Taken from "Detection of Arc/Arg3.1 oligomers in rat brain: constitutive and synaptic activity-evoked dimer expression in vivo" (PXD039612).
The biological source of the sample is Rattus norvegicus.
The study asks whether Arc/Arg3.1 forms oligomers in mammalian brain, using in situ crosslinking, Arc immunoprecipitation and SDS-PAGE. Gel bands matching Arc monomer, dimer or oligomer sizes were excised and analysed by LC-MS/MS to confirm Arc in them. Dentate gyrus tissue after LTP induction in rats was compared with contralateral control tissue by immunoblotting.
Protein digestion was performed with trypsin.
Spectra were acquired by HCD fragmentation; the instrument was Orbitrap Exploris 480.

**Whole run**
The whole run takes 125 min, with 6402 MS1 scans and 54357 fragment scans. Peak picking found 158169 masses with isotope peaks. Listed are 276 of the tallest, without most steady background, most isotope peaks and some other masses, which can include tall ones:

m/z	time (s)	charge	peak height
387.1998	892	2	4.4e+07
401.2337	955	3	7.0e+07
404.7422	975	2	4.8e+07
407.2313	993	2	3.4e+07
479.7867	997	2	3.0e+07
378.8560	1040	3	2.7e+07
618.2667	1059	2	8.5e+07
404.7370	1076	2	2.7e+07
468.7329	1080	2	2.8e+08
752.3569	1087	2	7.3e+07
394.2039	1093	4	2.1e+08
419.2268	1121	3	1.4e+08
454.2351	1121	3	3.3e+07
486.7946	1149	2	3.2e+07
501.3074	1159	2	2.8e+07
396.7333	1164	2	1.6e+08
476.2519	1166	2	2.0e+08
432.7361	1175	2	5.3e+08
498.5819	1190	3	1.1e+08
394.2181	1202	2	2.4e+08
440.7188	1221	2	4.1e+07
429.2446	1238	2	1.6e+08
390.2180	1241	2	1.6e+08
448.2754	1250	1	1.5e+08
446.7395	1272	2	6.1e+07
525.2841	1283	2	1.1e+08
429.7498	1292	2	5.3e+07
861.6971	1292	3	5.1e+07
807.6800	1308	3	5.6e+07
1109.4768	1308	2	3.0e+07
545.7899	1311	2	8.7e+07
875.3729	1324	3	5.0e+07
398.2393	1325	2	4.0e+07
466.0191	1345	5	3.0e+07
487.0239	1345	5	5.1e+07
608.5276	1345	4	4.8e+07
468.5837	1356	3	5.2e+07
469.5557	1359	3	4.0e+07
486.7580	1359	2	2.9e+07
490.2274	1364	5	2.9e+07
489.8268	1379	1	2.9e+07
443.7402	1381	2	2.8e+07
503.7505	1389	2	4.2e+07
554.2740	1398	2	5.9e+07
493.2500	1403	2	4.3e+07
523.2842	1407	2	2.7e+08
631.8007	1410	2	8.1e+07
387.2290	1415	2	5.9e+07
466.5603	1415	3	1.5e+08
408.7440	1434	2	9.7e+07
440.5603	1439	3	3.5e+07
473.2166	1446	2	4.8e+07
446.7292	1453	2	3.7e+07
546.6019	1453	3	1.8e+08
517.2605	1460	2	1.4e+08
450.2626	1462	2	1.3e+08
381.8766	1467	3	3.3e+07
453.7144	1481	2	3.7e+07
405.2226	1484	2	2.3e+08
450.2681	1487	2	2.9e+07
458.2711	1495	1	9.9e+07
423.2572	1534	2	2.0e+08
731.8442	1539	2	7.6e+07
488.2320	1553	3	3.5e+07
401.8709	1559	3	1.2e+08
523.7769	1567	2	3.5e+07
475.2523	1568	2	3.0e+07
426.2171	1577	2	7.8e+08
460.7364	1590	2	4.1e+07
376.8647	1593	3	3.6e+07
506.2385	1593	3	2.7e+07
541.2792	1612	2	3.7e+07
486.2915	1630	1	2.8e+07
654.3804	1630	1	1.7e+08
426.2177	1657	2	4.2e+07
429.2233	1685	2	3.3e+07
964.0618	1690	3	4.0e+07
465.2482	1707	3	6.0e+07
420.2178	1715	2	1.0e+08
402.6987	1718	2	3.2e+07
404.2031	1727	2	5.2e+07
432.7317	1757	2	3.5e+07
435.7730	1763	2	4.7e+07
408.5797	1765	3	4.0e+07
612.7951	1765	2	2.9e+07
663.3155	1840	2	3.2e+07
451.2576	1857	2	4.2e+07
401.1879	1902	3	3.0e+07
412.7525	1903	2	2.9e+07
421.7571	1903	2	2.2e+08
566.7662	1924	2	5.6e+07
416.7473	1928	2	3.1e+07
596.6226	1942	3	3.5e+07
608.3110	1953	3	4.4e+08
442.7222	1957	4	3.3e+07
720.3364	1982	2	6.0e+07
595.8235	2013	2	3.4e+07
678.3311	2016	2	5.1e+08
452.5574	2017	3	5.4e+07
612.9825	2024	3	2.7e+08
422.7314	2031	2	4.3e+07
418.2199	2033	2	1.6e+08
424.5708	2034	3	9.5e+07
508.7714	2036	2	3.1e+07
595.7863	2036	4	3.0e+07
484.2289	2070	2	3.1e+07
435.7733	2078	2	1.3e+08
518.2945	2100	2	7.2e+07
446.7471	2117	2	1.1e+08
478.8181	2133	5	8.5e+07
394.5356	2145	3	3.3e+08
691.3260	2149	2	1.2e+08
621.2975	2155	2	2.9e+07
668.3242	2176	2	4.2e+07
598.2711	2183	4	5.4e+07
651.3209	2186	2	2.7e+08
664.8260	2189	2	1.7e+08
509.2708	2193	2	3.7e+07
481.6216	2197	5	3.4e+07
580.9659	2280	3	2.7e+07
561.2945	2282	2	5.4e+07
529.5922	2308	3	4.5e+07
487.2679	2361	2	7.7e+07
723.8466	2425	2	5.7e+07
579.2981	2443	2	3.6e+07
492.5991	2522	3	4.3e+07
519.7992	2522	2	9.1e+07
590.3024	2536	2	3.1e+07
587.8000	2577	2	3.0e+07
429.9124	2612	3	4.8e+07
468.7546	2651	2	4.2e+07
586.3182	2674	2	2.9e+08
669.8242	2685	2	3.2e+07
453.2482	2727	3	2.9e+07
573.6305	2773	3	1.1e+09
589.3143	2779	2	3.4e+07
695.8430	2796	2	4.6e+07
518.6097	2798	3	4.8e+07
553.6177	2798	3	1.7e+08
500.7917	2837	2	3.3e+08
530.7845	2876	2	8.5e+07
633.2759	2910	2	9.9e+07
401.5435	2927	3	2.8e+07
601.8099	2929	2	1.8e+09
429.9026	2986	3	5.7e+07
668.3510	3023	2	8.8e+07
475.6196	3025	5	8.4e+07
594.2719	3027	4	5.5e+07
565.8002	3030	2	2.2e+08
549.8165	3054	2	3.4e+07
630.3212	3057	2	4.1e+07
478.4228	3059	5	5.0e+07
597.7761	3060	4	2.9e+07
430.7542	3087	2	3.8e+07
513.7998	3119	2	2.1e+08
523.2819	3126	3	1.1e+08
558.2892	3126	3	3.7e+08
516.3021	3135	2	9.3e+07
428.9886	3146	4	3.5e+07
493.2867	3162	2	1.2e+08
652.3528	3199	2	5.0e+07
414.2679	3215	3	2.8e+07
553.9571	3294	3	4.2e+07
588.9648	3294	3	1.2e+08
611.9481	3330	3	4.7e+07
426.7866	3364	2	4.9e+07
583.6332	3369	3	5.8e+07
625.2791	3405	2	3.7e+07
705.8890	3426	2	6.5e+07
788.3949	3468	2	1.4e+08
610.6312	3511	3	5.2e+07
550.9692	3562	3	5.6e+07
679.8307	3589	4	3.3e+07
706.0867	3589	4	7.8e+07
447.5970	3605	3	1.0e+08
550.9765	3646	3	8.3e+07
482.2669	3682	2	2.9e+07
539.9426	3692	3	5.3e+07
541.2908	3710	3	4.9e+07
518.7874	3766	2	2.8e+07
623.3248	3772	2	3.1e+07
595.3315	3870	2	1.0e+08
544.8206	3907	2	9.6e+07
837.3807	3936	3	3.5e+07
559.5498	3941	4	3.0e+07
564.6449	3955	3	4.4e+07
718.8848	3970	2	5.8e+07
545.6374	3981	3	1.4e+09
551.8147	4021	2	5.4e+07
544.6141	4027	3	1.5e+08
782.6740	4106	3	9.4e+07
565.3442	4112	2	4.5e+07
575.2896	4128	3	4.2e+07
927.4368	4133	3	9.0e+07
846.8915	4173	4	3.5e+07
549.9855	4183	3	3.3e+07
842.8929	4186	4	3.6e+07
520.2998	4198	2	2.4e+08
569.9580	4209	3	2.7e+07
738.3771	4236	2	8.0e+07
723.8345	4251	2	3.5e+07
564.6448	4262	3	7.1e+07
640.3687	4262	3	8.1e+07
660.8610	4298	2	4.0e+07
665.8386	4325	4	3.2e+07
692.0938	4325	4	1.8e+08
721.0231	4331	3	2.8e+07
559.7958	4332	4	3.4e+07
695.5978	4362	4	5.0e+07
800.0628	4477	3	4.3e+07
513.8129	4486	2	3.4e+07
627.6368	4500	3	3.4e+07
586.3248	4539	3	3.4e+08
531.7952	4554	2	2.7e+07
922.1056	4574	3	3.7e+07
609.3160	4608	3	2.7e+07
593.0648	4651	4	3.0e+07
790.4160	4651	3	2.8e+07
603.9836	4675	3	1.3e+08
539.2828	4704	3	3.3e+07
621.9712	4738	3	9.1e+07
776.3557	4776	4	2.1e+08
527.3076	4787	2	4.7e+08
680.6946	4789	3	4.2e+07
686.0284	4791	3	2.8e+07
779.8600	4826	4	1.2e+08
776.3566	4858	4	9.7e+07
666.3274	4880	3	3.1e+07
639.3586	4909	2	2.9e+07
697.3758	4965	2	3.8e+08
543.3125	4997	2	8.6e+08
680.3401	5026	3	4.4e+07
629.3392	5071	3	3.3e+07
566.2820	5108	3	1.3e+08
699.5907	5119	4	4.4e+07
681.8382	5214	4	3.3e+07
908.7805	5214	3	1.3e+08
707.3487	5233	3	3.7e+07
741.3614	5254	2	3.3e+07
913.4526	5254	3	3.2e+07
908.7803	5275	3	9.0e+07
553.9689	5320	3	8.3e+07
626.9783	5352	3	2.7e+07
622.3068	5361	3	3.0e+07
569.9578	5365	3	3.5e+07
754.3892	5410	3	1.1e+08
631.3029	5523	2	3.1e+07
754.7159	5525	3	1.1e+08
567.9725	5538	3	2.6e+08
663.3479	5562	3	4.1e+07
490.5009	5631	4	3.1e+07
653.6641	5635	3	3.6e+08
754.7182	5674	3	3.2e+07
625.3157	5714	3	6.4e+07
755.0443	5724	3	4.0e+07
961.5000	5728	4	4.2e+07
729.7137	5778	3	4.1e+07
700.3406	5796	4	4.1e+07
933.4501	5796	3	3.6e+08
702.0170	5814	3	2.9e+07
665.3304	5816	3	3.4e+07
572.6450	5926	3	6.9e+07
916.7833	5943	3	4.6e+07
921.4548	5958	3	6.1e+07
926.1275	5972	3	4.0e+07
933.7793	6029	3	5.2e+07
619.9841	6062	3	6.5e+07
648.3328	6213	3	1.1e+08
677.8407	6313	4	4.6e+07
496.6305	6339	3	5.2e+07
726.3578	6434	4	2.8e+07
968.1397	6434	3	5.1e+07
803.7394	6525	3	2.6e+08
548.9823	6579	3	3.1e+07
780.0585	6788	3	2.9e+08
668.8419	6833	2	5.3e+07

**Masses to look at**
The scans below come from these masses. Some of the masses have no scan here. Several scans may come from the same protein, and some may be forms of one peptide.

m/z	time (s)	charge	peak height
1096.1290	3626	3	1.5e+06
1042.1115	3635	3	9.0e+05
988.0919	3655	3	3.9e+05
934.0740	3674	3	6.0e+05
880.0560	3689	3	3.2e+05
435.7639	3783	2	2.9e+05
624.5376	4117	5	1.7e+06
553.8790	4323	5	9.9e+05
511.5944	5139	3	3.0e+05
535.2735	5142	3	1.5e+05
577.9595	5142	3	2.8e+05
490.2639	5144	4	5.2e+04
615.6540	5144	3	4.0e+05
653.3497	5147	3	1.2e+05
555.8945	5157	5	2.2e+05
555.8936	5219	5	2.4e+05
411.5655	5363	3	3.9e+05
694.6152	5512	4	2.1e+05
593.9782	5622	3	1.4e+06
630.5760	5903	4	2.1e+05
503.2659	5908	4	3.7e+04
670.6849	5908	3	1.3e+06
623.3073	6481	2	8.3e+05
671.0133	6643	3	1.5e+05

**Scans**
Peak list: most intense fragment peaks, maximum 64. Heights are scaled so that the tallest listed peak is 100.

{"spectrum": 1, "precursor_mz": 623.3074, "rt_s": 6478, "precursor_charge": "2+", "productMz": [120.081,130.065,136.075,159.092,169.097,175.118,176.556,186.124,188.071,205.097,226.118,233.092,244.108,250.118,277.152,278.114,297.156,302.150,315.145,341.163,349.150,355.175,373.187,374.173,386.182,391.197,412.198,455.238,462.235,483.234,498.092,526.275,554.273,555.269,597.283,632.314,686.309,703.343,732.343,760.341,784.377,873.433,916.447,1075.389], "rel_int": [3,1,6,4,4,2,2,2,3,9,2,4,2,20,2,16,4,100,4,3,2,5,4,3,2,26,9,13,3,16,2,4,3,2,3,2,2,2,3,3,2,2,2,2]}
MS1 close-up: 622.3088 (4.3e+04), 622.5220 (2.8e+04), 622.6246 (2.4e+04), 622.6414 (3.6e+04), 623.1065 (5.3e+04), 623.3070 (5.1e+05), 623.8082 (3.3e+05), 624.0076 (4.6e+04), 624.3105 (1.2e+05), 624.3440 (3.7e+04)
Fragment annotation: 205.097: y_1 +W; 302.150: y_2 +P; 373.187: y_3 +A; 784.377: y_7; 278.114: b_2 +NY; 391.197: b_3 +L; 462.235: b_4 +A; 873.433: b_8; 355.175: y_3-H2O; 412.198: y_4-H2O; 374.173: b_3-NH3; 250.118: a_2; 169.097: int. AP; 226.118: int. GAP; 244.108: int. WG; 315.145: int. AWG; 386.182: int. AWGA; 483.234: int. PAWGA; 136.075: imm Y; 159.092: imm W
Candidate sequences: {"NYLAPAWGAPW": "confident, 99%"}
From: BTB/POZ domain-containing protein 17 (Btbd17, A6HKJ0)

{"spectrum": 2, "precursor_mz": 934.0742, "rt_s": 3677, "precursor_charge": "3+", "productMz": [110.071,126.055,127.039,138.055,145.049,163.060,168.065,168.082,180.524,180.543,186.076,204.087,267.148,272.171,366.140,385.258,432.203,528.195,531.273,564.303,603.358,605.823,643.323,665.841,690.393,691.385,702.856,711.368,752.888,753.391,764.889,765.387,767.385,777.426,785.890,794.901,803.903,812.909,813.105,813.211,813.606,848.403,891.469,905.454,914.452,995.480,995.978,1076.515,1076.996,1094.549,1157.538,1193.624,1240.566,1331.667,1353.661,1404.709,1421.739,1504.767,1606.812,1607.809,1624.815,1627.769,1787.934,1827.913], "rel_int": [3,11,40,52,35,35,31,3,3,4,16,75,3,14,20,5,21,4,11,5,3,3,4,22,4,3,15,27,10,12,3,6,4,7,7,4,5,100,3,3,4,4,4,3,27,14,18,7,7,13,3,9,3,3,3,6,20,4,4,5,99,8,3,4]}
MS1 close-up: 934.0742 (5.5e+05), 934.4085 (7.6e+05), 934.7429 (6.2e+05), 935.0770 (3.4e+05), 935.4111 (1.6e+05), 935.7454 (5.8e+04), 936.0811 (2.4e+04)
Fragment annotation: 272.171: y_2 +PR; 385.258: y_3 +L; 603.358: y_5 +AF; 690.393: y_6 +S; 777.426: y_7 +S; 891.469: y_8 +N; 564.303: y_10++ +HV; 432.203: b_3 +FFH; 531.273: b_4 +V; 267.148: a_2; 138.055: HexNAc fragment oxonium; 168.065: HexNAc-2H2O oxonium; 186.076: HexNAc-H2O oxonium; 204.087: HexNAc oxonium; 366.140: HexHexNAc oxonium; 528.195: Hex2HexNAc oxonium; 711.368: Y0++; 812.909: Y1++; 914.452: Y2++; 995.480: Y3++; 1076.515: Y4++; 1157.538: Y5++; 1421.739: Y0; 1624.815: Y1; 1827.913: Y2; 110.071: imm H; 995.978: Y3++ isotope
Candidate sequences: {"FFHVN[Glycan:HexNAc2Hex6]SSAFLPR": "probable, 90%"}
From: BTB/POZ domain-containing protein 17 (Btbd17, A6HKJ0)

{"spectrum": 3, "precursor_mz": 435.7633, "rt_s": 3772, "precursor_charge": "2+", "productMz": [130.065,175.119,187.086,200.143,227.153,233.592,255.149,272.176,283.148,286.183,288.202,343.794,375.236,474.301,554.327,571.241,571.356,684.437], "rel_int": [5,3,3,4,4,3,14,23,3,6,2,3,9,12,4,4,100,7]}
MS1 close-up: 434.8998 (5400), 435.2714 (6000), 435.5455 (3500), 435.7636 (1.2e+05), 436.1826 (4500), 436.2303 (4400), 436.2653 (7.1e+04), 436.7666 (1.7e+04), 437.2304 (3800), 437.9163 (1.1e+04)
Fragment annotation: 175.119: y_1 +R; 288.202: y_2 +L; 375.236: y_3 +S; 474.301: y_4 +V; 571.356: y_5 +P; 286.183: y_5++; 684.437: y_6 +L; 554.327: y_5-NH3; 272.176: a_2
Candidate sequences: {"WLPVSLR": "confident, 99%"}
From: BTB/POZ domain-containing protein 17 (Btbd17, A6HKJ0)

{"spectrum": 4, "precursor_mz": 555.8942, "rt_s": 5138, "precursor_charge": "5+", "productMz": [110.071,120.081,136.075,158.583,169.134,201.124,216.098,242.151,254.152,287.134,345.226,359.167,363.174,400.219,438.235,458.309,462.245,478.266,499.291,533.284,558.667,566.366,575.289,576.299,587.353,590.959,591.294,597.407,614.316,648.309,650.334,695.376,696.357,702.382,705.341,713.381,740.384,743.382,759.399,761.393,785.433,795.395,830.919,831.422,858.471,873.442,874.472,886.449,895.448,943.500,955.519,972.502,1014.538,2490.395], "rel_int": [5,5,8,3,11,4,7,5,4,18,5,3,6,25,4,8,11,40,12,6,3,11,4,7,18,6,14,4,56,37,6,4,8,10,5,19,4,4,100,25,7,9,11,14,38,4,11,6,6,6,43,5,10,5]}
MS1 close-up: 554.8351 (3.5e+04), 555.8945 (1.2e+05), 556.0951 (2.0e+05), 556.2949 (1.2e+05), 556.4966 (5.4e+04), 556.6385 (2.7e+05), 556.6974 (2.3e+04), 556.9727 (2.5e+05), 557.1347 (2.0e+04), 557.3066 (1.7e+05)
Fragment annotation: 575.289: y_4; 785.433: y_6 +PL; 943.500: y_8 +AS; 1014.538: y_9 +A; 576.299: y_10++ +H; 795.395: y_13++ +YQF; 830.919: y_14++ +A; 363.174: b_4; 462.245: b_5 +V; 533.284: b_6 +A; 648.309: b_7 +D; 761.393: b_8 +L; 874.472: b_9 +L; 201.124: y_2-NH3; 705.341: y_12-NH3++; 743.382: b_8-H2O; 242.151: int. AVA; 110.071: imm H; 120.081: imm F; 136.075: imm Y; 831.422: y_14++ isotope
Candidate sequences: {"HGPAVADLLLQAYQFHAASPLH[Carbamidomethyl]YAK": "unlikely, 30%", "HGPAVADLLLQAYQFHAASPLHYAK[Carbamidomethyl]": "unlikely, 30%", "none of these": "possible, 40%"}
The site of the modification is ambiguous.
From: BTB/POZ domain-containing protein 17 (Btbd17, A6HKJ0), if the peptide is right

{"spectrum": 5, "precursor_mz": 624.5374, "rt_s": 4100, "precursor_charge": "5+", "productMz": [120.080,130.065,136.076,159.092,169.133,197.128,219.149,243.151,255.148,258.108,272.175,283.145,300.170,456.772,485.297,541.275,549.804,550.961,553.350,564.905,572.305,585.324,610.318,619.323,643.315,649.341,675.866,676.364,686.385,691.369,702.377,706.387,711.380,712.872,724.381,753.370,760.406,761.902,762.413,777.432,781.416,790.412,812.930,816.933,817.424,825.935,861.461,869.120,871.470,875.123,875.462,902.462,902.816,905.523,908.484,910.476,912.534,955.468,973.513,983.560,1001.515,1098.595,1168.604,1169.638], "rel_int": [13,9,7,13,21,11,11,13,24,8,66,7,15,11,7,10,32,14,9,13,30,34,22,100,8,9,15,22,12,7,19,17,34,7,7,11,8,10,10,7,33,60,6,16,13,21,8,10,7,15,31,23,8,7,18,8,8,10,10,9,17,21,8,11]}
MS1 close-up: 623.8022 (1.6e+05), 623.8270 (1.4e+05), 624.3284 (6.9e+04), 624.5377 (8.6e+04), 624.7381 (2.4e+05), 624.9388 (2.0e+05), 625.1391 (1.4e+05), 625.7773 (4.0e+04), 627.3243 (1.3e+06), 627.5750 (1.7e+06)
Fragment annotation: 272.175: y_2 +PR; 485.297: y_4 +GR; 243.151: y_4++; 619.323: y_11++; 675.866: y_12++ +L; 711.380: y_13++ +A; 761.902: y_14++ +T; 790.412: y_15++ +G; 825.935: y_16++ +A; 550.961: y_16+++; 861.461: y_17++ +A; 875.123: y_25+++; 300.170: b_2 +WL; 255.148: y_2-NH3; 610.318: y_11-H2O++; 702.377: y_13-H2O++; 781.416: y_15-H2O++; 816.933: y_16-H2O++; 817.424: y_16-NH3++; 169.133: int. PV-CO; 197.128: int. PV; 258.108: int. ADA; 553.350: int. PVSLR; 136.076: imm Y; 159.092: imm W; 676.364: y_12++ isotope; 875.462: y_25+++ isotope
Candidate sequences: {"WLPVSLRPVYADAAGTALP[Oxidation]AARPEDGRPR": "unlikely, 20%", "WLPVSLRPVYADAAGTALPAARP[Oxidation]EDGRPR": "unlikely, 20%", "none of these": "possible, 60%"}
The site of the modification is ambiguous.
From: BTB/POZ domain-containing protein 17 (Btbd17, A6HKJ0), if the peptide is right

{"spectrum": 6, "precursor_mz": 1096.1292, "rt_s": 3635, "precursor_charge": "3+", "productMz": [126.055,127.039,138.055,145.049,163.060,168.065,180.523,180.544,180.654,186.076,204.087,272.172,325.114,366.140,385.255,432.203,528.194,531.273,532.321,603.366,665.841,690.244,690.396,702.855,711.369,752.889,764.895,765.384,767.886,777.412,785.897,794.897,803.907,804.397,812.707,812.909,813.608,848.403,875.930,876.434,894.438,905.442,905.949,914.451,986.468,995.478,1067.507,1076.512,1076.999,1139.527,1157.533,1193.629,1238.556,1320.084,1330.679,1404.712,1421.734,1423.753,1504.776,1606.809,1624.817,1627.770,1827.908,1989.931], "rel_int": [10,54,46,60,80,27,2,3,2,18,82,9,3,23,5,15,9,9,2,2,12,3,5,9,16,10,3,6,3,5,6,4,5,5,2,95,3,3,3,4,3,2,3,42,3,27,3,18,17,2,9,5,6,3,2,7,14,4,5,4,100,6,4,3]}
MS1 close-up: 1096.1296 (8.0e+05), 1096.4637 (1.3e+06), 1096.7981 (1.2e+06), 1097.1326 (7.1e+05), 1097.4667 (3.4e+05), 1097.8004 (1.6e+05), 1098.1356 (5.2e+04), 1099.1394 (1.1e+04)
Fragment annotation: 272.172: y_2 +PR; 385.255: y_3 +L; 532.321: y_4 +F; 603.366: y_5 +A; 690.396: y_6 +S; 777.412: y_7 +S; 432.203: b_3 +FFH; 531.273: b_4 +V; 138.055: HexNAc fragment oxonium; 168.065: HexNAc-2H2O oxonium; 186.076: HexNAc-H2O oxonium; 204.087: HexNAc oxonium; 366.140: HexHexNAc oxonium; 528.194: Hex2HexNAc oxonium; 711.369: Y0++; 812.909: Y1++; 914.451: Y2++; 995.478: Y3++; 1076.512: Y4++; 1157.533: Y5++; 1421.734: Y0; 1624.817: Y1; 1827.908: Y2; 1989.931: Y3
Candidate sequences: {"FFHVN[Glycan:HexNAc2Hex9]SSAFLPR": "probable, 90%"}
From: BTB/POZ domain-containing protein 17 (Btbd17, A6HKJ0)

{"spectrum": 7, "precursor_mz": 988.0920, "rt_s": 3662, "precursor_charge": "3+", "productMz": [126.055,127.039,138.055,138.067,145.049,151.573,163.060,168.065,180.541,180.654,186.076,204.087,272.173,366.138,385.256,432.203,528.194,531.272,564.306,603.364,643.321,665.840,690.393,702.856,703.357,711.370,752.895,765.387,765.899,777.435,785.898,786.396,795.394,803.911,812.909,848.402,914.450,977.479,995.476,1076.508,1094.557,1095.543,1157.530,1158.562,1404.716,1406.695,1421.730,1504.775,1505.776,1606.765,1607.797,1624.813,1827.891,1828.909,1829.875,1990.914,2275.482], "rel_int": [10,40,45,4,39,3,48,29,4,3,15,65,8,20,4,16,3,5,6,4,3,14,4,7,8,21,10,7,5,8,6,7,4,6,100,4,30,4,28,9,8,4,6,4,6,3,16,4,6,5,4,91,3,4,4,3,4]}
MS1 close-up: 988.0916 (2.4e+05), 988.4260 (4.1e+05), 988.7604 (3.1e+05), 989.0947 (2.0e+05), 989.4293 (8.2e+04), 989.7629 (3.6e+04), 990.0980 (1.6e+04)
Fragment annotation: 272.173: y_2 +PR; 385.256: y_3 +L; 603.364: y_5 +AF; 690.393: y_6 +S; 777.435: y_7 +S; 564.306: y_10++ +HVN; 432.203: b_3 +FFH; 531.272: b_4 +V; 138.055: HexNAc fragment oxonium; 168.065: HexNAc-2H2O oxonium; 186.076: HexNAc-H2O oxonium; 204.087: HexNAc oxonium; 366.138: HexHexNAc oxonium; 528.194: Hex2HexNAc oxonium; 711.370: Y0++; 812.909: Y1++; 914.450: Y2++; 995.476: Y3++; 1076.508: Y4++; 1157.530: Y5++; 1421.730: Y0; 1624.813: Y1; 1827.891: Y2; 1828.909: Y2 isotope
Candidate sequences: {"FFHVN[Glycan:HexNAc2Hex7]SSAFLPR": "probable, 90%"}
From: BTB/POZ domain-containing protein 17 (Btbd17, A6HKJ0)

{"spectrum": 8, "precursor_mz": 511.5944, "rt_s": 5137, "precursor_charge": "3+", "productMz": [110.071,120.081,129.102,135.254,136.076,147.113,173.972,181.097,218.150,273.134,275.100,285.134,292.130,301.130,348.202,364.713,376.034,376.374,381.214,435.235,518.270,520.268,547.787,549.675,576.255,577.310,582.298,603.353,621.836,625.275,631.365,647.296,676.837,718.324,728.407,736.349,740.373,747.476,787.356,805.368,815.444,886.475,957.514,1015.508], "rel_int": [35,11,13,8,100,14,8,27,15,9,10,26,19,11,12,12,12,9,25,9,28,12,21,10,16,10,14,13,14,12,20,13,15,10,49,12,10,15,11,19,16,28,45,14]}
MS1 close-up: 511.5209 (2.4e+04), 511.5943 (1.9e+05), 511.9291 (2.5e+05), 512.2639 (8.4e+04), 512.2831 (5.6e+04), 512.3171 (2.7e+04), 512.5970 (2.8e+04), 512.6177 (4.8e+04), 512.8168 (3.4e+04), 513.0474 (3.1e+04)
Fragment annotation: 147.113: y_1 +K; 218.150: y_2 +A; 381.214: y_3 +Y; 518.270: y_4 +H; 631.365: y_5 +L; 728.407: y_6 +P; 364.713: y_6++; 815.444: y_7 +S; 886.475: y_8 +A; 957.514: y_9 +A; 547.787: y_10++ +H; 292.130: b_2 +YQ; 576.255: b_4 +FH; 647.296: b_5 +A; 718.324: b_6 +A; 805.368: b_7 +S; 1015.508: b_9 +PL; 129.102: y_1-H2O; 435.235: y_8-NH3++; 676.837: y_12-NH3++; 275.100: b_2-NH3; 787.356: b_7-H2O; 273.134: int. HY-CO; 285.134: int. FH; 301.130: int. HY; 348.202: int. PLH; 110.071: imm H; 120.081: imm F; 136.076: imm Y
Candidate sequences: {"YQFHAASPLHYAK": "confident, 99%"}
From: BTB/POZ domain-containing protein 17 (Btbd17, A6HKJ0)

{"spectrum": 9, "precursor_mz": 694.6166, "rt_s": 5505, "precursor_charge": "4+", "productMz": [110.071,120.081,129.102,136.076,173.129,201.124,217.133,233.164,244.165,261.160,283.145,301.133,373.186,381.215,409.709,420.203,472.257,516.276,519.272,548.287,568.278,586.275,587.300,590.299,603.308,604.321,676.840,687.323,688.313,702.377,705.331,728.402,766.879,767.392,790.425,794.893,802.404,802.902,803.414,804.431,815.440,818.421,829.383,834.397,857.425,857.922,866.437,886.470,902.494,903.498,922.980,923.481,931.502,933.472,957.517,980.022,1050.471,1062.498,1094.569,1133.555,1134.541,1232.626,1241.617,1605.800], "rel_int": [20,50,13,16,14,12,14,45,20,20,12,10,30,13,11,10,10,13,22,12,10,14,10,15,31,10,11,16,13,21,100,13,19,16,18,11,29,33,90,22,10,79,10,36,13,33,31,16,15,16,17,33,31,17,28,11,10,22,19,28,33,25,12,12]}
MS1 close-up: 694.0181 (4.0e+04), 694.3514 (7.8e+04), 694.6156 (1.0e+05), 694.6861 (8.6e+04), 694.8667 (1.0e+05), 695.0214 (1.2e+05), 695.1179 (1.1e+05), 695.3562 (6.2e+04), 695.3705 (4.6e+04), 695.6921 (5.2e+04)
Fragment annotation: 381.215: y_3 +YAK; 728.402: y_6 +PLH; 815.440: y_7 +S; 886.470: y_8 +A; 957.517: y_9 +A; 1094.569: y_10 +H; 766.879: y_13++ +YQF; 802.404: y_14++ +A; 866.437: y_15++ +Q; 922.980: y_16++ +L; 420.203: b_4; 519.272: b_5 +V; 590.299: b_6 +A; 705.331: b_7 +D; 818.421: b_8 +L; 409.709: b_8++; 931.502: b_9 +L; 129.102: y_1-H2O; 201.124: y_2-NH3; 676.840: y_12-NH3++; 857.425: y_15-H2O++; 857.922: y_15-NH3++; 687.323: b_7-H2O; 790.425: a_8; 903.498: a_9; 110.071: imm H; 120.081: imm F; 136.076: imm Y; 802.902: y_14++ isotope; 923.481: y_16++ isotope
Candidate sequences: {"H[Carbamidomethyl]GPAVADLLLQAYQFHAASPLHYAK": "unlikely, 35%", "[Carbamidomethyl]-HGPAVADLLLQAYQFHAASPLHYAK": "unlikely, 35%", "none of these": "unlikely, 30%"}
The site of the modification is ambiguous.
From: BTB/POZ domain-containing protein 17 (Btbd17, A6HKJ0), if the peptide is right

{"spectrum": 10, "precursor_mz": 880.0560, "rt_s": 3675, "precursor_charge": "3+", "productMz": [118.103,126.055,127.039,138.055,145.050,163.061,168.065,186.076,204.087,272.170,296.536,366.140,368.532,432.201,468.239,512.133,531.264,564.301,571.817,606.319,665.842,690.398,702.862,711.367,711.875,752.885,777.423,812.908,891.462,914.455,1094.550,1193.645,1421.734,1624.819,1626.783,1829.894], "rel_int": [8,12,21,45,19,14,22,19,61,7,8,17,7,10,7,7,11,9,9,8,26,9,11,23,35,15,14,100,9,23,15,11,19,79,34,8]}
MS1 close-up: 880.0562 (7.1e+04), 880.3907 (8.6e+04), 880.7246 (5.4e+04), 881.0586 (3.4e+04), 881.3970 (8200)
Fragment annotation: 272.170: y_2 +PR; 690.398: y_6; 777.423: y_7 +S; 891.462: y_8 +N; 564.301: y_10++ +HV; 432.201: b_3 +FFH; 531.264: b_4 +V; 138.055: HexNAc fragment oxonium; 168.065: HexNAc-2H2O oxonium; 186.076: HexNAc-H2O oxonium; 204.087: HexNAc oxonium; 366.140: HexHexNAc oxonium; 711.367: Y0++; 812.908: Y1++; 914.455: Y2++; 1421.734: Y0; 1624.819: Y1; 711.875: Y0++ isotope
Candidate sequences: {"FFHVN[Glycan:HexNAc2Hex5]SSAFLPR": "probable, 90%"}
From: BTB/POZ domain-containing protein 17 (Btbd17, A6HKJ0)

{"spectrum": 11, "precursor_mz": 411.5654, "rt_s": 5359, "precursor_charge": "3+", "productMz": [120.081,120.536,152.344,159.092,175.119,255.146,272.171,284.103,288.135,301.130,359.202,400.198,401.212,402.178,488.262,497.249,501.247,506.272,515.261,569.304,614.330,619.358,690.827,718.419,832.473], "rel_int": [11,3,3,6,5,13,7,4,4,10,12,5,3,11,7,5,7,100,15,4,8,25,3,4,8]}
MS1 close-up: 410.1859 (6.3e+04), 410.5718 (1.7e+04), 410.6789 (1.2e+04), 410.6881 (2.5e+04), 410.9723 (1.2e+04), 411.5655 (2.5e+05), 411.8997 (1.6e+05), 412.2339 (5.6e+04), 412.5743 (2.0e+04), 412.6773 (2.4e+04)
Fragment annotation: 175.119: y_1 +R; 272.171: y_2 +P; 359.202: y_3 +S; 506.272: y_4 +F; 619.358: y_5 +L; 718.419: y_6 +V; 832.473: y_7 +N; 401.212: b_3 +ITW; 515.261: b_4 +N; 614.330: b_5 +V; 255.146: y_2-NH3; 488.262: y_4-H2O; 497.249: b_4-H2O; 288.135: int. TW; 301.130: int. WN; 400.198: int. WNV; 402.178: int. TWN; 501.247: int. TWNV; 120.081: imm F; 159.092: imm W
Candidate sequences: {"ITWNVLFSPR": "confident, 99%"}
From: BTB/POZ domain-containing protein 17 (Btbd17, A6HKJ0)

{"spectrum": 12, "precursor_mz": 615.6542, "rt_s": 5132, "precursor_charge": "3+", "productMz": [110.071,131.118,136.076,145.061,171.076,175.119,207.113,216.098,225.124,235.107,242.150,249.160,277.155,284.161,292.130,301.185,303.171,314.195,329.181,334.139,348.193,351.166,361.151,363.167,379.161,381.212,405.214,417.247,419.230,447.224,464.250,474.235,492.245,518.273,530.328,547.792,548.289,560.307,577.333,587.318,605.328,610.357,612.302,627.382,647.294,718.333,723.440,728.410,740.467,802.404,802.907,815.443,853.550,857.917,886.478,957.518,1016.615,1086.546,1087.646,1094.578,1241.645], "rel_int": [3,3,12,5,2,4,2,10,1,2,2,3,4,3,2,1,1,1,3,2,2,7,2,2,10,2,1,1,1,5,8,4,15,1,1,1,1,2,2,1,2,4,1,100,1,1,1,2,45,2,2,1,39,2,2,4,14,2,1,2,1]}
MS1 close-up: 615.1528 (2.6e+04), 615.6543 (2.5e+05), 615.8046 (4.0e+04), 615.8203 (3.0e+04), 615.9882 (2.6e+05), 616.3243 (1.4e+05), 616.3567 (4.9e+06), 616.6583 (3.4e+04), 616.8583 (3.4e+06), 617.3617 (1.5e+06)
Compared with scan 8, this peptide measures about 312.18 Da heavier. Shared peaks include scan 8's y_3, y_4, y_6, y_7, y_8, y_9 and y_10++.
Fragment annotation: 381.212: y_3 +YAK; 518.273: y_4 +H; 728.410: y_6 +PL; 815.443: y_7 +S; 886.478: y_8 +A; 957.518: y_9 +A; 1094.578: y_10 +H; 547.792: y_10++; 1241.645: y_11 +F; 802.404: y_14++ +AYQ; 242.150: b_2 +LQ; 857.917: y_15-NH3++; 225.124: b_2-NH3; 110.071: imm H; 136.076: imm Y; 802.907: y_14++ isotope
Candidate sequences: {"LQAYQFHAASPLHYAK": "probable, 90%"}
From: BTB/POZ domain-containing protein 17 (Btbd17, A6HKJ0)

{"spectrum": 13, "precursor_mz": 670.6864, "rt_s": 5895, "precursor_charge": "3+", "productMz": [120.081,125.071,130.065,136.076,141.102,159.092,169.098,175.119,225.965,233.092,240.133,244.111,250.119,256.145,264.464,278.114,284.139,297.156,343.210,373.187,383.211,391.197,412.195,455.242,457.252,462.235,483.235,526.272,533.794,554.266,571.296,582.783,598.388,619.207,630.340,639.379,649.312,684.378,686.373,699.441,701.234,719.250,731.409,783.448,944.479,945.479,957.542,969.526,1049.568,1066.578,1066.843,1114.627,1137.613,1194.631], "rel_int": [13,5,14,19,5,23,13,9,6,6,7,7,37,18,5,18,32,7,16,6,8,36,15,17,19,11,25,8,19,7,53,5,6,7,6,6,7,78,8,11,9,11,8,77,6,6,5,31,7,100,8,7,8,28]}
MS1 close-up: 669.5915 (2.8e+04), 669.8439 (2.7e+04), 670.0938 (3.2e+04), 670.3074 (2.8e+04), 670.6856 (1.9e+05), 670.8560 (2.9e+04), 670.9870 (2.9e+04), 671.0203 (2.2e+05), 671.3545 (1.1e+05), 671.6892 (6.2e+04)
Relative to scan 1, this peptide measures about 764.44 Da heavier. Recurring here: that scan's b_2, b_3 and b_4. Moved by the same mass: that scan's y_1 to 969.526 (y_8 here), y_2 to 1066.578 (y_9 here), y_3 to 1137.613 (y_10 here).
Fragment annotation: 175.119: y_1 +R; 343.210: y_3 +PA; 457.252: y_4 +N; 571.296: y_5 +N; 684.378: y_6 +I; 783.448: y_7 +V; 969.526: y_8 +W; 1066.578: y_9 +P; 533.794: y_9++; 1137.613: y_10 +A; 1194.631: y_11 +G; 278.114: b_2 +NY; 391.197: b_3 +L; 462.235: b_4 +A; 554.266: y_5-NH3; 373.187: b_3-H2O; 250.119: a_2; 141.102: int. AP-CO; 169.098: int. AP; 240.133: int. APA; 256.145: int. PW-CO; 284.139: int. PW; 383.211: int. PWV; 412.195: int. PAWG; 483.235: int. PAWGA; 136.076: imm Y; 159.092: imm W
Candidate sequences: {"NYLAPAWGAPWVINNPAR": "confident, 99%"}
From: BTB/POZ domain-containing protein 17 (Btbd17, A6HKJ0)

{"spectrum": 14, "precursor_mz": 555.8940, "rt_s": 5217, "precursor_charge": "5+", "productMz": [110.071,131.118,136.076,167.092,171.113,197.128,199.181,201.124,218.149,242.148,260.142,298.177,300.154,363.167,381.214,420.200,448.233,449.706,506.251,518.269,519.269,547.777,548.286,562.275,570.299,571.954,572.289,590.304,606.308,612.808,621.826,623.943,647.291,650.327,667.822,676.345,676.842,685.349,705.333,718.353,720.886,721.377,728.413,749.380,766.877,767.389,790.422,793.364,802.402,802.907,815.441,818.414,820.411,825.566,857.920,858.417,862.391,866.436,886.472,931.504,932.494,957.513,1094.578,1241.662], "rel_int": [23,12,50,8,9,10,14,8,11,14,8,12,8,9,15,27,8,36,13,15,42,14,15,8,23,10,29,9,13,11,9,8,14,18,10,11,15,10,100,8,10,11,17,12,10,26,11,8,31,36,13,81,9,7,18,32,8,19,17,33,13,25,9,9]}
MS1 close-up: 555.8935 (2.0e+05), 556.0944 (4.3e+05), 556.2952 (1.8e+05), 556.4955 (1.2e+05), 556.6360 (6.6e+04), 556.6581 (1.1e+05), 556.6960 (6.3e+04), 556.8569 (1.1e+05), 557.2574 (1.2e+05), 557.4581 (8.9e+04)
Compared with scan 12, this peptide measures about 930.49 Da heavier. Shared peaks include that scan's y_4, y_6, y_7, y_8, y_9, y_10, y_11 and y_14++.
Fragment annotation: 218.149: y_2 +AK; 381.214: y_3 +Y; 518.269: y_4 +H; 728.413: y_6 +PL; 815.441: y_7 +S; 886.472: y_8 +A; 957.513: y_9 +A; 1094.578: y_10 +H; 1241.662: y_11 +F; 685.349: y_12++ +Q; 766.877: y_13++ +Y; 802.402: y_14++ +A; 866.436: y_15++ +Q; 420.200: b_4; 519.269: b_5 +V; 260.142: b_5++; 590.304: b_6 +A; 705.333: b_7 +D; 818.414: b_8 +L; 931.504: b_9 +L; 201.124: y_2-NH3; 612.808: y_11-NH3++; 676.345: y_12-H2O++; 676.842: y_12-NH3++; 857.920: y_15-NH3++; 572.289: b_6-H2O; 167.092: a_1; 790.422: a_8; 171.113: int. AV; 298.177: int. SPL; 300.154: int. ADL; 363.167: int. QAY; 110.071: imm H; 136.076: imm Y; 802.907: y_14++ isotope; 858.417: y_15-NH3++ isotope
Candidate sequences: {"[Carbamidomethyl]-HGPAVADLLLQAYQFHAASPLHYAK": "possible, 60%", "H[Carbamidomethyl]GPAVADLLLQAYQFHAASPLHYAK": "unlikely, 10%", "none of these": "unlikely, 30%"}
The site of the modification is ambiguous.
From: BTB/POZ domain-containing protein 17 (Btbd17, A6HKJ0), if the peptide is right

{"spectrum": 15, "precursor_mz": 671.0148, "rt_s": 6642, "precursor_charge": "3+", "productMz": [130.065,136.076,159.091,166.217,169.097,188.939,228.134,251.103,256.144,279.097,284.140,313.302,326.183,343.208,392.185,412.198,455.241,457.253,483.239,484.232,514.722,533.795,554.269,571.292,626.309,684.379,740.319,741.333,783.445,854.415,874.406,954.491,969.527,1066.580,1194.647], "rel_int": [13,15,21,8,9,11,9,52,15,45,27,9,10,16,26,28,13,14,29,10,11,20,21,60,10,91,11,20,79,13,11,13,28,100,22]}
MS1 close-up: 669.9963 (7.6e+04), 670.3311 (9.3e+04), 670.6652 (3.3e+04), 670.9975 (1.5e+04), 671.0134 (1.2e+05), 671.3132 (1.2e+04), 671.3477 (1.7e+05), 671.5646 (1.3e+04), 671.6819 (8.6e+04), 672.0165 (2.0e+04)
Compared with scan 13, this peptide measures about 0.99 Da heavier. The peaks in common include scan 13's y_4, y_5, y_6, y_7, y_8, y_9, y_9++ and y_11. Shifted by that mass: scan 13's b_2 to 279.097, b_3 to 392.185.
Fragment annotation: 343.208: y_3 +PAR; 457.253: y_4 +N; 571.292: y_5 +N; 684.379: y_6 +I; 783.445: y_7 +V; 969.527: y_8 +W; 1066.580: y_9 +P; 533.795: y_9++; 1194.647: y_11 +GA; 279.097: b_2 +N[Deamidated]Y; 392.185: b_3 +L; 874.406: b_8; 326.183: y_3-NH3; 554.269: y_5-NH3; 251.103: a_2; 169.097: int. AP; 228.134: int. IN; 256.144: int. PW-CO; 284.140: int. PW; 412.198: int. PAWG; 483.239: int. PAWGA; 136.076: imm Y; 159.091: imm W
Candidate sequences: {"N[Deamidated]YLAPAWGAPWVINNPAR": "probable, 85%", "none of these": "unlikely, 15%"}
From: BTB/POZ domain-containing protein 17 (Btbd17, A6HKJ0)

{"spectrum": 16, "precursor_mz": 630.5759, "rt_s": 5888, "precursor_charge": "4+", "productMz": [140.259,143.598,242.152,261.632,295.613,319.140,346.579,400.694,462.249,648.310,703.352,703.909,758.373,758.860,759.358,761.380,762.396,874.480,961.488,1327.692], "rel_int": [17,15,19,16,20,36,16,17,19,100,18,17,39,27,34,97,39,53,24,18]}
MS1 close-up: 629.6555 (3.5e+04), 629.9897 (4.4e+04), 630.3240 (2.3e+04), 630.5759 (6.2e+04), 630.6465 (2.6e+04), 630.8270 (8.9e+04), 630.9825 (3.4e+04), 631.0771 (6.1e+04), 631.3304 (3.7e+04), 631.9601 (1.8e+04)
Fragment annotation: 319.140: y_2 +HY; 758.373: y_7; 462.249: b_5; 648.310: b_7 +AD; 761.380: b_8 +L; 874.480: b_9 +L
Candidate sequences: {"HGPAVADLLLQAYQFHAASPLHY": "probable, 90%"}
From: BTB/POZ domain-containing protein 17 (Btbd17, A6HKJ0)

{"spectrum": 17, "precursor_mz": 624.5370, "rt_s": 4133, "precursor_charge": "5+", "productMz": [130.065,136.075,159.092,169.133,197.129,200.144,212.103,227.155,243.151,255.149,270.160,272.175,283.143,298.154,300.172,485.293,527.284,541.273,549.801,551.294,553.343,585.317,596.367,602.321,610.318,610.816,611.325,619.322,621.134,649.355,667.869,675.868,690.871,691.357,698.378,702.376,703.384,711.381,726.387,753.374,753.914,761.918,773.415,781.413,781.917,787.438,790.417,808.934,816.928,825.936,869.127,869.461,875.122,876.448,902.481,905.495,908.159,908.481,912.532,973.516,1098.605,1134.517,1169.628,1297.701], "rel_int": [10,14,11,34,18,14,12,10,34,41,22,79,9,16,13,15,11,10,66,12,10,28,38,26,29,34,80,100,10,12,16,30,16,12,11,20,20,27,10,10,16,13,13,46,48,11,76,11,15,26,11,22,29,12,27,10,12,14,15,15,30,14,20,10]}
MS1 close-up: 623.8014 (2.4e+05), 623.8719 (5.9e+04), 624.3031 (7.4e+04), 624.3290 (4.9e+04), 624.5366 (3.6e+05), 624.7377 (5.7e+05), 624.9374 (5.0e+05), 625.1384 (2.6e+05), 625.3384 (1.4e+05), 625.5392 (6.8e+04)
Fragment annotation: 272.175: y_2 +PR; 485.293: y_4 +GR; 243.151: y_4++; 527.284: y_9++; 619.322: y_11++ +P[Oxidation]A; 675.868: y_12++ +L; 711.381: y_13++ +A; 761.918: y_14++ +T; 790.417: y_15++ +G; 825.936: y_16++ +A; 875.122: y_25+++; 908.159: y_26+++ +V; 300.172: b_2 +WL; 255.149: y_2-NH3; 610.318: y_11-H2O++; 610.816: y_11-NH3++; 702.376: y_13-H2O++; 781.413: y_15-H2O++; 781.917: y_15-NH3++; 816.928: y_16-H2O++; 690.871: b_12-NH3++; 726.387: b_13-NH3++; 876.448: b_17-NH3++; 621.134: precursor-NH3^5; 169.133: int. PV-CO; 197.129: int. PV; 553.343: int. PVSLR; 136.075: imm Y; 159.092: imm W
Candidate sequences: {"WLPVSLRPVYADAAGTALP[Oxidation]AARPEDGRPR": "unlikely, 25%", "WLPVSLRPVYADAAGTALPAARP[Oxidation]EDGRPR": "unlikely, 5%", "none of these": "likely, 70%"}
The site of the modification is ambiguous.
From: BTB/POZ domain-containing protein 17 (Btbd17, A6HKJ0), if the peptide is right

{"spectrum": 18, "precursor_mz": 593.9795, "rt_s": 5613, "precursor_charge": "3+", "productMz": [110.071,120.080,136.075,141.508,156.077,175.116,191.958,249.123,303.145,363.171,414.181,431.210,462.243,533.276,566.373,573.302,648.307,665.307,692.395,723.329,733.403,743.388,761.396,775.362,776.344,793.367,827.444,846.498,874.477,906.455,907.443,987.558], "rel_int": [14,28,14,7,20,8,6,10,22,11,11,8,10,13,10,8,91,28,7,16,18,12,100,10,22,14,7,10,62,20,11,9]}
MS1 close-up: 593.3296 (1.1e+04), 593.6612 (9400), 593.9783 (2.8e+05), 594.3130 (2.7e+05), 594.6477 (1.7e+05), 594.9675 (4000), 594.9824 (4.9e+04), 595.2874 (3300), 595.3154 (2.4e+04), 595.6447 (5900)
Relative to scan 16, this peptide measures about 739.36 Da lighter. Shared peaks include that scan's b_5, b_7, b_8 and b_9.
Fragment annotation: 156.077: y_1 +H; 303.145: y_2 +F; 431.210: y_3 +Q; 665.307: y_5 +AY; 793.367: y_6 +Q; 906.455: y_7 +L; 363.171: b_4; 462.243: b_5 +V; 533.276: b_6 +A; 648.307: b_7 +D; 761.396: b_8 +L; 874.477: b_9 +L; 987.558: b_10 +L; 414.181: y_3-NH3; 776.344: y_6-NH3; 743.388: b_8-H2O; 733.403: a_8; 110.071: imm H; 120.080: imm F; 136.075: imm Y
Candidate sequences: {"HGPAVADLLLQAYQFH": "confident, 99%"}
From: BTB/POZ domain-containing protein 17 (Btbd17, A6HKJ0)

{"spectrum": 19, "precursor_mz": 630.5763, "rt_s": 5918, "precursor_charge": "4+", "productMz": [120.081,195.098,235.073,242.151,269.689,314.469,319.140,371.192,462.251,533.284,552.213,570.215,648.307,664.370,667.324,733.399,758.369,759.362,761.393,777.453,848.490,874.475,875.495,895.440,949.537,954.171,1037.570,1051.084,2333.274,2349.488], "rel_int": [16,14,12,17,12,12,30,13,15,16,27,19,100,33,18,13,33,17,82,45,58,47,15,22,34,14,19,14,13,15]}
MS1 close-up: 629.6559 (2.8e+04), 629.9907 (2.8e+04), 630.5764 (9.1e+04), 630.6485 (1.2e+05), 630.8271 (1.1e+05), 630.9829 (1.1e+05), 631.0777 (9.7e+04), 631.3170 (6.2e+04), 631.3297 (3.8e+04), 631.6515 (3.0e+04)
Same precursor as scan 16. Shared peaks include scan 16's b_5, b_7, b_8, b_9 and y_2.
Fragment annotation: 319.140: y_2 +HY; 895.440: y_8; 667.324: y_11++ +YQF; 462.251: b_5; 533.284: b_6 +A; 648.307: b_7 +D; 761.393: b_8 +L; 874.475: b_9 +L; 733.399: a_8; 242.151: int. LQ; 120.081: imm F
Candidate sequences: {"HGPAVADLLLQAYQFHAASPLHY": "probable, 90%"}
From: BTB/POZ domain-containing protein 17 (Btbd17, A6HKJ0)

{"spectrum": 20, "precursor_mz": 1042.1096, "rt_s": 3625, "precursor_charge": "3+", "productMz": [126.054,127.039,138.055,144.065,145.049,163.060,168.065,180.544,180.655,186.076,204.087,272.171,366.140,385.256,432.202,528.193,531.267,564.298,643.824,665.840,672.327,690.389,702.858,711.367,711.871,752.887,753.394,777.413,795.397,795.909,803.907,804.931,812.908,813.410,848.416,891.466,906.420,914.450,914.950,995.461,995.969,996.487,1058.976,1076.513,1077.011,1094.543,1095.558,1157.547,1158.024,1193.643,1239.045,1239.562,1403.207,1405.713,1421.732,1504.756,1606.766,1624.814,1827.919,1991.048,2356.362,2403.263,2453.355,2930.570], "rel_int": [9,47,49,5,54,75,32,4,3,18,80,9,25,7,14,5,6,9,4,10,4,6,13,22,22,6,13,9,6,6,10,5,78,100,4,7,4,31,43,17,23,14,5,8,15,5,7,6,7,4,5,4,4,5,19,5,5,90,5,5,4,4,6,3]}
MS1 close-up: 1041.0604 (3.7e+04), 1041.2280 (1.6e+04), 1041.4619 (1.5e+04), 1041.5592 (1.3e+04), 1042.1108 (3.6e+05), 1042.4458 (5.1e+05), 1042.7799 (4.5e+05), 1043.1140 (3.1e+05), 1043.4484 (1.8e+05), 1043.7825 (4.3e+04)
Fragment annotation: 272.171: y_2 +PR; 385.256: y_3 +L; 690.389: y_6 +SAF; 777.413: y_7 +S; 891.466: y_8 +N; 564.298: y_10++ +HV; 432.202: b_3 +FFH; 531.267: b_4 +V; 138.055: HexNAc fragment oxonium; 144.065: HexNAc fragment oxonium; 168.065: HexNAc-2H2O oxonium; 186.076: HexNAc-H2O oxonium; 204.087: HexNAc oxonium; 366.140: HexHexNAc oxonium; 528.193: Hex2HexNAc oxonium; 711.367: Y0++; 812.908: Y1++; 914.450: Y2++; 995.461: Y3++; 1421.732: Y0; 1624.814: Y1; 711.871: Y0++ isotope; 813.410: Y1++ isotope; 914.950: Y2++ isotope; 995.969: Y3++ isotope
Candidate sequences: {"FFHVN[Glycan:HexNAc2Hex8]SSAFLPR": "probable, 90%"}
From: BTB/POZ domain-containing protein 17 (Btbd17, A6HKJ0)

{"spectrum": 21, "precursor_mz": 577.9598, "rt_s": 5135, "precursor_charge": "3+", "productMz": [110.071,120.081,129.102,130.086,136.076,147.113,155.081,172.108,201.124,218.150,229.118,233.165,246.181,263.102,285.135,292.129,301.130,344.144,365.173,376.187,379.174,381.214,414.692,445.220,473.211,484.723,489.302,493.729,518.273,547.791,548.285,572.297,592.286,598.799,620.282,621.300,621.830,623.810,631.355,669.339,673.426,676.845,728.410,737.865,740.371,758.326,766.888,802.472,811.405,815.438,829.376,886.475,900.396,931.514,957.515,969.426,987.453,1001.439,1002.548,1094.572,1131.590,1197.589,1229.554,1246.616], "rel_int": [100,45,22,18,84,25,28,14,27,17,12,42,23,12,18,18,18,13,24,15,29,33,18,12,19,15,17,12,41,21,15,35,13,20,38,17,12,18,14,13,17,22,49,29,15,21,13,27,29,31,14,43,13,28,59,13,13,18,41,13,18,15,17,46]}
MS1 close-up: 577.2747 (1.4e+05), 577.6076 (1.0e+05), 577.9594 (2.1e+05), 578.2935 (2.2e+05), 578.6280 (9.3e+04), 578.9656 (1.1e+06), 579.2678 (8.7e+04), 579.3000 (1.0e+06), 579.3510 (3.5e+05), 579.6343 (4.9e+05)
Relative to scan 12, the neutral mass is about 113.08 Da lighter. Recurring here: that scan's y_3, y_4, y_6, y_7, y_8, y_9, y_10 and y_10++.
Fragment annotation: 147.113: y_1 +K; 218.150: y_2 +A; 381.214: y_3 +Y; 518.273: y_4 +H; 631.355: y_5 +L; 728.410: y_6 +P; 815.438: y_7 +S; 886.475: y_8 +A; 957.515: y_9 +A; 1094.572: y_10 +H; 547.791: y_10++; 766.888: y_13++ +YQF; 129.102: y_1-H2O; 130.086: y_1-NH3; 201.124: y_2-NH3; 676.845: y_12-NH3++; 473.211: b_4-H2O; 620.282: b_5-H2O; 758.326: b_6-NH3; 379.174: b_6-H2O++; 414.692: b_7-H2O++; 900.396: b_8-NH3; 493.729: b_9-H2O++; 598.799: b_11-H2O++; 172.108: a_2; 285.135: int. FH; 292.129: int. YQ; 301.130: int. HY; 110.071: imm H; 120.081: imm F; 136.076: imm Y
Candidate sequences: {"QAYQFHAASPLHYAK": "confident, 99%"}
From: BTB/POZ domain-containing protein 17 (Btbd17, A6HKJ0)

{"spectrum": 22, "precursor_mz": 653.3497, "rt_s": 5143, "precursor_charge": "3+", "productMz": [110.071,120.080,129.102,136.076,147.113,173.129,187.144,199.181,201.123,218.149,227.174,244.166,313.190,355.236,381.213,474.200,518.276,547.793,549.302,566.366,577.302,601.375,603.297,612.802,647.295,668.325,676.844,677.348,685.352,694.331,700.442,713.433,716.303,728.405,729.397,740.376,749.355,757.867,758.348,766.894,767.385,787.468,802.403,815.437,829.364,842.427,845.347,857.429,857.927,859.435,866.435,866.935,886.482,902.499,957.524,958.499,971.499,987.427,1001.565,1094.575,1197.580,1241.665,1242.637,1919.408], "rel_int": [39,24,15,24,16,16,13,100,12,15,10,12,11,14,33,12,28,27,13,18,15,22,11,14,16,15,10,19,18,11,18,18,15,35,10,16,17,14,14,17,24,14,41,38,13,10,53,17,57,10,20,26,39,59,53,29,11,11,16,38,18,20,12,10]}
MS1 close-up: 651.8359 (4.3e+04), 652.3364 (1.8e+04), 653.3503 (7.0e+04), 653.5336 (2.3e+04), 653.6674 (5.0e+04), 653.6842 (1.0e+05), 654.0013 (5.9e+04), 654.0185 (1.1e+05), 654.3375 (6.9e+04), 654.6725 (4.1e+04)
Against scan 12, this peptide measures about 113.09 Da heavier. Recurring here: scan 12's y_6, y_7, y_8, y_9, y_10, y_10++, y_11 and y_14++. Moved by the same mass: that scan's b_2 to 355.236 (b_3 here).
Fragment annotation: 147.113: y_1 +K; 218.149: y_2 +A; 381.213: y_3 +Y; 518.276: y_4 +H; 728.405: y_6 +PL; 815.437: y_7 +S; 886.482: y_8 +A; 957.524: y_9 +A; 1094.575: y_10 +H; 547.793: y_10++; 1241.665: y_11 +F; 685.352: y_12++ +Q; 766.894: y_13++ +Y; 802.403: y_14++ +A; 866.435: y_15++ +Q; 227.174: b_2 +LL; 355.236: b_3 +Q; 129.102: y_1-H2O; 201.123: y_2-NH3; 612.802: y_11-NH3++; 676.844: y_12-NH3++; 757.867: y_13-H2O++; 857.429: y_15-H2O++; 857.927: y_15-NH3++; 199.181: a_2; 110.071: imm H; 120.080: imm F; 136.076: imm Y; 866.935: y_15++ isotope
Candidate sequences: {"LLQAYQFHAASPLHYAK": "confident, 99%"}
From: BTB/POZ domain-containing protein 17 (Btbd17, A6HKJ0)

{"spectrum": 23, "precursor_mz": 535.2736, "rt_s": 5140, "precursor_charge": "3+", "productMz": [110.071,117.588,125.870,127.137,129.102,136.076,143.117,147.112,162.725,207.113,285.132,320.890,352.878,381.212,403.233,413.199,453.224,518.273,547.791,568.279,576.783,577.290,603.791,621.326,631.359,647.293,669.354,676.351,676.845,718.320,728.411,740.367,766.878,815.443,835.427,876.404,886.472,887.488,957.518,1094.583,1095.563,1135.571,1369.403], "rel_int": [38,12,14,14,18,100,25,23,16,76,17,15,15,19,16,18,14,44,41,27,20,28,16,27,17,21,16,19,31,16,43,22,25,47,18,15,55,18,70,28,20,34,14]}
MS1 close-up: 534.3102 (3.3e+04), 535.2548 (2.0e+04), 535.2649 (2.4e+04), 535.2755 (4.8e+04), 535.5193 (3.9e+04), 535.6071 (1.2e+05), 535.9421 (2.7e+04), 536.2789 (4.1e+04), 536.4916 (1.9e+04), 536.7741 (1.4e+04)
Against scan 8, this peptide measures about 71.04 Da heavier. Recurring here: that scan's y_3, y_4, y_5, y_6, y_7, y_8, y_9 and y_10++. Shifted by that mass: that scan's b_4 to 647.293 (b_5 here), b_5 to 718.320 (b_6 here), b_7 to 876.404 (b_8 here).
Fragment annotation: 147.112: y_1 +K; 381.212: y_3 +YA; 518.273: y_4 +H; 631.359: y_5 +L; 728.411: y_6 +P; 815.443: y_7 +S; 886.472: y_8 +A; 957.518: y_9 +A; 1094.583: y_10 +H; 547.791: y_10++; 621.326: y_11++ +F; 766.878: y_13++ +YQ; 647.293: b_5; 718.320: b_6 +A; 876.404: b_8 +AS; 129.102: y_1-H2O; 676.351: y_12-H2O++; 676.845: y_12-NH3++; 603.791: b_11-NH3++; 207.113: a_2; 110.071: imm H; 136.076: imm Y
Candidate sequences: {"AYQFHAASPLHYAK": "confident, 99%"}
From: BTB/POZ domain-containing protein 17 (Btbd17, A6HKJ0)

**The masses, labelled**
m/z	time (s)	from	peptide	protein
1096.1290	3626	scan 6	FFHVN[Glycan:HexNAc2Hex9]SSAFLPR	Btbd17
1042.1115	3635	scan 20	FFHVN[Glycan:HexNAc2Hex8]SSAFLPR	Btbd17
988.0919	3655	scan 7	FFHVN[Glycan:HexNAc2Hex7]SSAFLPR	Btbd17
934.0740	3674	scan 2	FFHVN[Glycan:HexNAc2Hex6]SSAFLPR	Btbd17
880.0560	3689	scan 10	FFHVN[Glycan:HexNAc2Hex5]SSAFLPR	Btbd17
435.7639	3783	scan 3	WLPVSLR	Btbd17
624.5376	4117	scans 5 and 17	WLPVSLRPVYADAAGTALP[Oxidation]AARPEDGRPR (only a guess)	Btbd17, if the peptide is right
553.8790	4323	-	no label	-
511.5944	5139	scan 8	YQFHAASPLHYAK	Btbd17
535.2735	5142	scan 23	AYQFHAASPLHYAK	Btbd17
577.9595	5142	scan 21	QAYQFHAASPLHYAK	Btbd17
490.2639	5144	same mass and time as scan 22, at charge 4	LLQAYQFHAASPLHYAK	Btbd17
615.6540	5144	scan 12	LQAYQFHAASPLHYAK	Btbd17
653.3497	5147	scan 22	LLQAYQFHAASPLHYAK	Btbd17
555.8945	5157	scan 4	HGPAVADLLLQAYQFHAASPLH[Carbamidomethyl]YAK (only a guess)	Btbd17, if the peptide is right
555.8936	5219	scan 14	[Carbamidomethyl]-HGPAVADLLLQAYQFHAASPLHYAK (uncertain)	Btbd17, if the peptide is right
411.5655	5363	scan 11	ITWNVLFSPR	Btbd17
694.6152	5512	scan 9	H[Carbamidomethyl]GPAVADLLLQAYQFHAASPLHYAK (only a guess)	Btbd17, if the peptide is right
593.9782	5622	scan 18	HGPAVADLLLQAYQFH	Btbd17
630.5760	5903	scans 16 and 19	HGPAVADLLLQAYQFHAASPLHY	Btbd17
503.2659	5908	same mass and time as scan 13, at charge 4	NYLAPAWGAPWVINNPAR	Btbd17
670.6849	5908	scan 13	NYLAPAWGAPWVINNPAR	Btbd17
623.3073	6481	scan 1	NYLAPAWGAPW	Btbd17
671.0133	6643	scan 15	N[Deamidated]YLAPAWGAPWVINNPAR	Btbd17

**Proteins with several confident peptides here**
- Scans 1, 2, 3, 6, 7, 8, 10, 11, 12, 13, 15, 16, 18, 19, 20, 21, 22 and 23: 12 peptides of BTB/POZ domain-containing protein 17 (Btbd17, A6HKJ0). These scans cover residues 307-361 and 383-399 of its 507 residues. Scans 4, 5, 9, 14 and 17 may belong here too.